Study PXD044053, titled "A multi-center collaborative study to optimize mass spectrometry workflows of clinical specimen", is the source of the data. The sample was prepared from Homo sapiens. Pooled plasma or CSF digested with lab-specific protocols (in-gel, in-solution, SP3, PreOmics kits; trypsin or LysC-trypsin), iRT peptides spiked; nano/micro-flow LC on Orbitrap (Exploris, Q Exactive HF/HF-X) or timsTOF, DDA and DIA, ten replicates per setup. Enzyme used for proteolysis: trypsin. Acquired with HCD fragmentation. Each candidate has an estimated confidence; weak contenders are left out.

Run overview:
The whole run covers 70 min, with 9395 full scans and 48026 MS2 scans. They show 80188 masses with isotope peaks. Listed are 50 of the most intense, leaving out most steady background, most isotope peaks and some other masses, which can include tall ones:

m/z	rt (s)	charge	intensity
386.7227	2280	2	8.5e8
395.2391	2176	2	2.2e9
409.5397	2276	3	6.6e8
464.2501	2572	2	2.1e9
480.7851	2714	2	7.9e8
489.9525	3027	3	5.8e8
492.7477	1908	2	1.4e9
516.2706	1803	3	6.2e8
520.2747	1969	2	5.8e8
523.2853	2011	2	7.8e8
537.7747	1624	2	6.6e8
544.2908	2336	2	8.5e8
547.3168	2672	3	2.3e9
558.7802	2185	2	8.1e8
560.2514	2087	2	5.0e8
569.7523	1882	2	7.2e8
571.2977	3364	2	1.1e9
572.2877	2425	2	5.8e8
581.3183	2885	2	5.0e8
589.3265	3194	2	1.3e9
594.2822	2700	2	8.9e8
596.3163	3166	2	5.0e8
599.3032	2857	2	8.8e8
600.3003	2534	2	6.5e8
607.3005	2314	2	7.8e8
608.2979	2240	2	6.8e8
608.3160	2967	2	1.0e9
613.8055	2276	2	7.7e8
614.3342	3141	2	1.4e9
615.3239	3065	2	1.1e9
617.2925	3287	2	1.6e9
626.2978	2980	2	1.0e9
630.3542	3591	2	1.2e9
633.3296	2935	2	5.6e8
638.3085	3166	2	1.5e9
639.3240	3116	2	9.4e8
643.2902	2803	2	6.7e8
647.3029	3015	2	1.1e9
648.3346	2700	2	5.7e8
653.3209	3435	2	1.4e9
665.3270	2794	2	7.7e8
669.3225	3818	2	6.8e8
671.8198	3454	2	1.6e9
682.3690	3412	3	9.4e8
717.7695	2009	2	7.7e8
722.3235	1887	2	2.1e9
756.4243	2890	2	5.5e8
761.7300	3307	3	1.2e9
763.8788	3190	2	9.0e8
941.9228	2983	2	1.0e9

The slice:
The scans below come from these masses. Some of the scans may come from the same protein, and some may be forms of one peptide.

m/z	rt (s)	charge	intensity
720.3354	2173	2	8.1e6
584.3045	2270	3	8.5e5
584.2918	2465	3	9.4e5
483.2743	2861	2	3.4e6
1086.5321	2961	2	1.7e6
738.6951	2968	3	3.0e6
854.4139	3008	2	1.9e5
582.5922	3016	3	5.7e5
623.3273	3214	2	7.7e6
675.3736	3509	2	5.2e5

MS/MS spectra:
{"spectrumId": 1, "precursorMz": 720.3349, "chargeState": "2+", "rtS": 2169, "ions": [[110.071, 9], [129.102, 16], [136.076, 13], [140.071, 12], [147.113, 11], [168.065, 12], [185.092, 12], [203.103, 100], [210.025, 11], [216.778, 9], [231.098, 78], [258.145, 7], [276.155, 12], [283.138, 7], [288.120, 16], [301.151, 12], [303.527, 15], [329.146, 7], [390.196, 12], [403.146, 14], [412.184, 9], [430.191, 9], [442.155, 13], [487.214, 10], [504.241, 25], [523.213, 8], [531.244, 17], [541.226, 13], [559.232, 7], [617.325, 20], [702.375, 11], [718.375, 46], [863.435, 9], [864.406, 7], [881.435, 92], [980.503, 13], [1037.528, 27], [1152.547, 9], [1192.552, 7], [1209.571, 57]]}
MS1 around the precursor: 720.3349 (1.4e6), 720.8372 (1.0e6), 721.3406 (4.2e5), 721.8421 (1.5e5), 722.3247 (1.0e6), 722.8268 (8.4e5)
Fragment annotation:
y1	147.11
y2	276.16
y3	390.20
y4	504.24
y5	617.33
y6	718.38
y7	881.44
y8	980.50
y9	1037.53
y10	1152.55
y11	1209.57
b2	231.10
b3	288.12
b4	403.15
b6	559.23
y1-H2O	129.10
y2-H2O	258.15
y4-NH3	487.21
y7-H2O	863.44
y7-NH3	864.41
y11-NH3	1192.55
b5-H2O	442.16
b6-H2O	541.23
a2	203.10
a6	531.24
internal-GDGV	329.15
Y immonium	136.08
Ranked matches:
1) TEGDGVYTLNNEK (high, 99%)
Protein: Haptoglobin (HP, P00738)

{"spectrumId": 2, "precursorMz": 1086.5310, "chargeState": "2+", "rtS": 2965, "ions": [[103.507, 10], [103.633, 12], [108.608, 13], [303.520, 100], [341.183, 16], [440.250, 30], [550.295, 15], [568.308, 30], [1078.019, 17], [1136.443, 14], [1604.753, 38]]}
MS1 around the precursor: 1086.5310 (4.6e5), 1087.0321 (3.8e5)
Fragment annotation:
y14	1604.75
b4	341.18
b5	440.25
b6	568.31
b6-H2O	550.30
parent-NH3²⁺	1078.02
Ranked matches:
1) SPVGVQPILNEHTFC[Carbamidomethyl]AGMSK (low, 60%)
Protein: Haptoglobin (HP, P00738), if the peptide is right

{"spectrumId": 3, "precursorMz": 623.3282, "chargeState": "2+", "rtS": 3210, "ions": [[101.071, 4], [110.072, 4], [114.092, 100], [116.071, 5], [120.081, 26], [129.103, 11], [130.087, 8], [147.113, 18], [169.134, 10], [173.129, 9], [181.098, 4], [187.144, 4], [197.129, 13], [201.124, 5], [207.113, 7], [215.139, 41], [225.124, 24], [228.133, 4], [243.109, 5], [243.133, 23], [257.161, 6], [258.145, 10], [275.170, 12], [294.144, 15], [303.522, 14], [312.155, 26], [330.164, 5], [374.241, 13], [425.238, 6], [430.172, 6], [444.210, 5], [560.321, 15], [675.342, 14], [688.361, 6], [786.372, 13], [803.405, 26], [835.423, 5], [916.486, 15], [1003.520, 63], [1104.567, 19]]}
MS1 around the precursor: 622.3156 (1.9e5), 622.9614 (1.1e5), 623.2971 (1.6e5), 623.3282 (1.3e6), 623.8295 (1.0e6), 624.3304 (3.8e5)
Fragment annotation:
y1	147.11
y2	275.17
y3	374.24
y4	560.32
y5	675.34
y6	803.41
y7	916.49
y8	1003.52
y9	1104.57
b2	243.13
b3	330.16
y1-H2O	129.10
y1-NH3	130.09
y2-H2O	257.16
y2-NH3	258.15
y6-NH3	786.37
b2-H2O	225.12
b3-H2O	312.16
b4-H2O	425.24
a1	114.09
a2	215.14
internal-SI-CO	173.13
internal-SI	201.12
internal-VQ	228.13
internal-QDW	430.17
internal-SIQD	444.21
Q immonium	101.07
Ranked matches:
1) [Acetyl]-VTSIQDWVQK (fairly high, 85%)
Protein: Haptoglobin (HP, P00738)

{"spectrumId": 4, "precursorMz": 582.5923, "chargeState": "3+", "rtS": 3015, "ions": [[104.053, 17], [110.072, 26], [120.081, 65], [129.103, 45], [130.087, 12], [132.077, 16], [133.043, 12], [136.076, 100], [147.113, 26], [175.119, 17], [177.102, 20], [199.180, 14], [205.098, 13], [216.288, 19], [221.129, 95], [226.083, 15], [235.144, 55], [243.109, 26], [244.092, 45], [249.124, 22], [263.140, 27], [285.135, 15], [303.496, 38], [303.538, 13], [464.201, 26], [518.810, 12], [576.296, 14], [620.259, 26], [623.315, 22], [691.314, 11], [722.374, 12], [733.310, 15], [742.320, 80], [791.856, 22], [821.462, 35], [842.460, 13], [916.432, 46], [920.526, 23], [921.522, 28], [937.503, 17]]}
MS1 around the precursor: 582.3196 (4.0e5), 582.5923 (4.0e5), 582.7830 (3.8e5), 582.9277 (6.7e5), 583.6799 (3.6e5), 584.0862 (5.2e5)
Fragment annotation:
y1	175.12
y4	576.30
y5	691.31
y10²⁺	620.26
y12²⁺	742.32
y13²⁺	791.86
b2	263.14
y12-H2O²⁺	733.31
a2	235.14
M immonium	104.05
C(cam) immonium	133.04
Y immonium	136.08
Ranked matches:
1) YVMLPVADQDQC[Carbamidomethyl]IR plus a calcium ion in place of two protons (+37.947 Da), site not determined (low, 40%)
Protein: Haptoglobin (HP, P00738), if the peptide is right

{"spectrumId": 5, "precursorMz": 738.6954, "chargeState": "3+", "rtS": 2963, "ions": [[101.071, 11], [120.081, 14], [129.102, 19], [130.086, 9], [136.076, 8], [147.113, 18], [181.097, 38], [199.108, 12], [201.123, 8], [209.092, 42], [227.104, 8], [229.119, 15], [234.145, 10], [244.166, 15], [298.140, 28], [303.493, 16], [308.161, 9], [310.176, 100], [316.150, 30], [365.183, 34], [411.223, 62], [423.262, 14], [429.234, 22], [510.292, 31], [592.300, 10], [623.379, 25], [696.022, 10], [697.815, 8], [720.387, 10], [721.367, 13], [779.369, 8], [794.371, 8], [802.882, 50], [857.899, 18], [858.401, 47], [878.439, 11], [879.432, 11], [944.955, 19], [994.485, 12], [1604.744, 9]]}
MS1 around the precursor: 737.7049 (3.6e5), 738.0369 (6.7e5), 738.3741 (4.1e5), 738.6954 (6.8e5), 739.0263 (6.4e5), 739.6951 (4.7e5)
Fragment annotation:
y1	147.11
y2	234.15
y3	365.18
y12²⁺	697.82
y14	1604.74
y14²⁺	802.88
y17²⁺	944.96
y18²⁺	994.49
b2	227.10
y1-H2O	129.10
y1-NH3	130.09
y14-NH3²⁺	794.37
y15-H2O²⁺	857.90
y15-NH3²⁺	858.40
b2-H2O	209.09
b3-H2O	308.16
b6-H2O	592.30
a2	199.11
Q immonium	101.07
F immonium	120.08
Ranked matches:
1) [Acetyl]-SPVGVQPILNEHTFC[Carbamidomethyl]AGMSK (low, 40%)
Protein: Haptoglobin (HP, P00738), if the peptide is right

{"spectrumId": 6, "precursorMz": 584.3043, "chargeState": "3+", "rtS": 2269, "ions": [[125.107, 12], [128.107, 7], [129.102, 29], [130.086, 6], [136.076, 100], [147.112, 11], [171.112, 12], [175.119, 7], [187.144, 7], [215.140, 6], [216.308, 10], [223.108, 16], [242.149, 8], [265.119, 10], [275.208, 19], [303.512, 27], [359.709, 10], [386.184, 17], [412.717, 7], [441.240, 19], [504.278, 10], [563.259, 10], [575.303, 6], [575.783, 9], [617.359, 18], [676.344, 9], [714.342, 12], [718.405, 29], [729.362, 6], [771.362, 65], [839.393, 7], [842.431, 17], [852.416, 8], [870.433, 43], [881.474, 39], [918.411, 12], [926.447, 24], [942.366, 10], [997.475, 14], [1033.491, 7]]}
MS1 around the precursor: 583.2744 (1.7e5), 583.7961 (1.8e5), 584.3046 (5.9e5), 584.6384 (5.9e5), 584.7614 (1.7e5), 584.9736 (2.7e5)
Fragment annotation:
y1	147.11
y2	275.21
y4	504.28
y5	617.36
y6	718.41
y6²⁺	359.71
y7	881.47
y7²⁺	441.24
b6	714.34
b7	771.36
b7²⁺	386.18
b8	870.43
b9	1033.49
y1-H2O	129.10
y1-NH3	130.09
b8-H2O	852.42
a1	128.11
a8	842.43
internal-TL-CO	187.14
internal-TL	215.14
internal-YT	265.12
Y immonium	136.08
Ranked matches:
1) [Acetyl]-LRTEGDGVYTLNDKK (medium, 80%)
Protein: Haptoglobin (HP, P00738) (or a close relative), if the peptide is right

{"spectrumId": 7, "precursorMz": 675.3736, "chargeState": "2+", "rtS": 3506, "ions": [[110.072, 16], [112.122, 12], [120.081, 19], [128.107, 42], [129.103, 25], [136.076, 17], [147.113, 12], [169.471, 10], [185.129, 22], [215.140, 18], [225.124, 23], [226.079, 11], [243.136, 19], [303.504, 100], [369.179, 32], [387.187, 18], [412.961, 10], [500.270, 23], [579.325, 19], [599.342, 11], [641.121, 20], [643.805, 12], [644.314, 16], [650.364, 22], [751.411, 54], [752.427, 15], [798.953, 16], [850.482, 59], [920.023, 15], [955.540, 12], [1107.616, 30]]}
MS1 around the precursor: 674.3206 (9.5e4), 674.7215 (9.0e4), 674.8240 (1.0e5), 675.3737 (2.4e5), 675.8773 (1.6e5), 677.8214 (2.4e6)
Fragment annotation:
y5	579.33
y6	650.36
y7	751.41
y8	850.48
y11	1107.62
b2	243.14
b4	387.19
b5	500.27
b6	599.34
b10	955.54
b2-H2O	225.12
b4-H2O	369.18
a1	128.11
a2	215.14
internal-AL	185.13
Y immonium	136.08
Ranked matches:
1) [Acetyl]-LSSGLVTAALYGR (fairly high, 85%)
Protein: Biotinidase (BTD, P43251)

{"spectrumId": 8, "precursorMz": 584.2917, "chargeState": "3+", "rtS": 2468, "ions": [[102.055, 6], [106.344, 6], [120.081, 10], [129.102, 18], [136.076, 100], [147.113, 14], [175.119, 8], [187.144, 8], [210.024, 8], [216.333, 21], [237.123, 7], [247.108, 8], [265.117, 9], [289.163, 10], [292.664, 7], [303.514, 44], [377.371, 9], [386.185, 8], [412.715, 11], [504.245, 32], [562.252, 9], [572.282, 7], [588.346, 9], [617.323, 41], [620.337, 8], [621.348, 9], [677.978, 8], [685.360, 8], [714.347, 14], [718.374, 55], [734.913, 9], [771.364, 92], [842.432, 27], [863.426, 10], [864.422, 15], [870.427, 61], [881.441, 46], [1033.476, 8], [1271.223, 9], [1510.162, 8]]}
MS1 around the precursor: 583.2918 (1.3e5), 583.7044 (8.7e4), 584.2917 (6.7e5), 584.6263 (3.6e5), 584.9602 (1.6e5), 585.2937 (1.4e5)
Relative to scan 1, the neutral mass is about 311.20 Da heavier. The peaks in common include that scan's y1, y4, y5, y6 and y7. Moved by the same mass: that scan's b4 to 714.35 (b6 here), b6 to 870.43 (b8 here).
Fragment annotation:
y1	147.11
y4	504.25
y5	617.32
y6	718.37
y7	881.44
b6	714.35
b7	771.36
b7²⁺	386.19
b8	870.43
b9	1033.48
y1-H2O	129.10
y7-H2O	863.43
y7-NH3	864.42
a8	842.43
internal-YT-CO	237.12
internal-YT-H2O	247.11
internal-YT	265.12
E immonium	102.06
Y immonium	136.08
Ranked matches:
1) [Acetyl]-LRTEGDGVYTLNNEK (medium, 65%)
Protein: Haptoglobin (HP, P00738), if the peptide is right

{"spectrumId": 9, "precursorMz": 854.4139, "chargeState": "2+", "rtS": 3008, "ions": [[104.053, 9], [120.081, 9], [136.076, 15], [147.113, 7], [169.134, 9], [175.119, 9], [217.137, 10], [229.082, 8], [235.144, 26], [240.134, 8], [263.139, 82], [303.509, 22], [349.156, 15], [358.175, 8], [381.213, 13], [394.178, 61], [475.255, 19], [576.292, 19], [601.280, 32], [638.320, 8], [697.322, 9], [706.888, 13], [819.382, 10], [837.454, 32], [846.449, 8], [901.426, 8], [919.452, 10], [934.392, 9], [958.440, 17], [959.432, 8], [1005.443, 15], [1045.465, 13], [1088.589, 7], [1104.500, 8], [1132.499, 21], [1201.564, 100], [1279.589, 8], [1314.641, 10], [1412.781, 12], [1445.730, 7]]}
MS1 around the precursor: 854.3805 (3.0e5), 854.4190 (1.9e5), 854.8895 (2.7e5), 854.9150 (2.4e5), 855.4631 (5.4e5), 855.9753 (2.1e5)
Fragment annotation:
y1	175.12
y4	576.29
y6	819.38
y7	934.39
y8	1005.44
y9	1104.50
y10	1201.56
y10²⁺	601.28
y11	1314.64
b2	263.14
b3	394.18
a2	235.14
M immonium	104.05
Y immonium	136.08
Ranked matches:
1) YVMLPVADQDQC[Carbamidomethyl]IR (high, 99%)
Protein: Haptoglobin (HP, P00738)
Probably mixed in: GSLGGGFSSGGFSGGSFSR, charge 2, m/z 854.39; its peaks: y7 697.32, y10 958.44, y11 1045.47, y12 1132.50

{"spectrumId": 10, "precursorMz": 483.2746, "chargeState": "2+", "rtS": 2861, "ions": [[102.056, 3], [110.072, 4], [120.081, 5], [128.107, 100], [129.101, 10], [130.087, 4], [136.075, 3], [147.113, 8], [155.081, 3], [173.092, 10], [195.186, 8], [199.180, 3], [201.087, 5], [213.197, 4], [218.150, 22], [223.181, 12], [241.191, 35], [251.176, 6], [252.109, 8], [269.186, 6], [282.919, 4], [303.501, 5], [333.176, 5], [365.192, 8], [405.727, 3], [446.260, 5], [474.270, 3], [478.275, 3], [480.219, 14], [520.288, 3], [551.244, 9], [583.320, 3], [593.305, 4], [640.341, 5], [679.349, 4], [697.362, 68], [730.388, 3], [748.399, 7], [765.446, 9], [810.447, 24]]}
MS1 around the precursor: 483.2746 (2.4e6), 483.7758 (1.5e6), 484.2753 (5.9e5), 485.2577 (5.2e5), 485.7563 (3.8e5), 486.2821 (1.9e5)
Fragment annotation:
y1	147.11
y2	218.15
y3	333.18
y4	446.26
y5	583.32
y6	640.34
y7	697.36
y8	810.45
y8²⁺	405.73
b2	269.19
b5	520.29
b7	748.40
y1-H2O	129.10
y1-NH3	130.09
y7-H2O	679.35
b2-H2O	251.18
b7-H2O	730.39
a1	128.11
a2	241.19
parent-H2O²⁺	474.27
internal-GGH	252.11
internal-LGGH	365.19
H immonium	110.07
Ranked matches:
1) [Acetyl]-ILGGHLDAK (fairly high, 85%)
Protein: Haptoglobin (HP, P00738) (or a close relative)

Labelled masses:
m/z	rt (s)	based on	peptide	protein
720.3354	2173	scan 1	TEGDGVYTLNNEK	HP
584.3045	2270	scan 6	[Acetyl]-LRTEGDGVYTLNDKK (uncertain)	HP (or a close relative), if the peptide is right
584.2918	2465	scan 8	[Acetyl]-LRTEGDGVYTLNNEK (uncertain)	HP, if the peptide is right
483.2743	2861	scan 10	[Acetyl]-ILGGHLDAK	HP (or a close relative)
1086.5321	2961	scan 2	SPVGVQPILNEHTFC[Carbamidomethyl]AGMSK (uncertain)	HP, if the peptide is right
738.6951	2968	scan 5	[Acetyl]-SPVGVQPILNEHTFC[Carbamidomethyl]AGMSK (only a guess)	HP, if the peptide is right
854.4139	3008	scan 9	YVMLPVADQDQC[Carbamidomethyl]IR	HP
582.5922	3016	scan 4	YVMLPVADQDQC[Carbamidomethyl]IR with a calcium ion in place of two protons (+37.947 Da); the site is not settled (only a guess)	HP, if the peptide is right
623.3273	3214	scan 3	[Acetyl]-VTSIQDWVQK	HP
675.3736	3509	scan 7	[Acetyl]-LSSGLVTAALYGR	BTD

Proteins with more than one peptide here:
- Scans 1, 3, 9 and 10: 4 peptides of Haptoglobin (HP, P00738). These scans cover residues 119-131, 162-170, 298-311 and 392-401 of its 406 residues. 1 of the peptides could also come from a close relative. Scans 2, 4, 5, 6 and 8 may belong here too.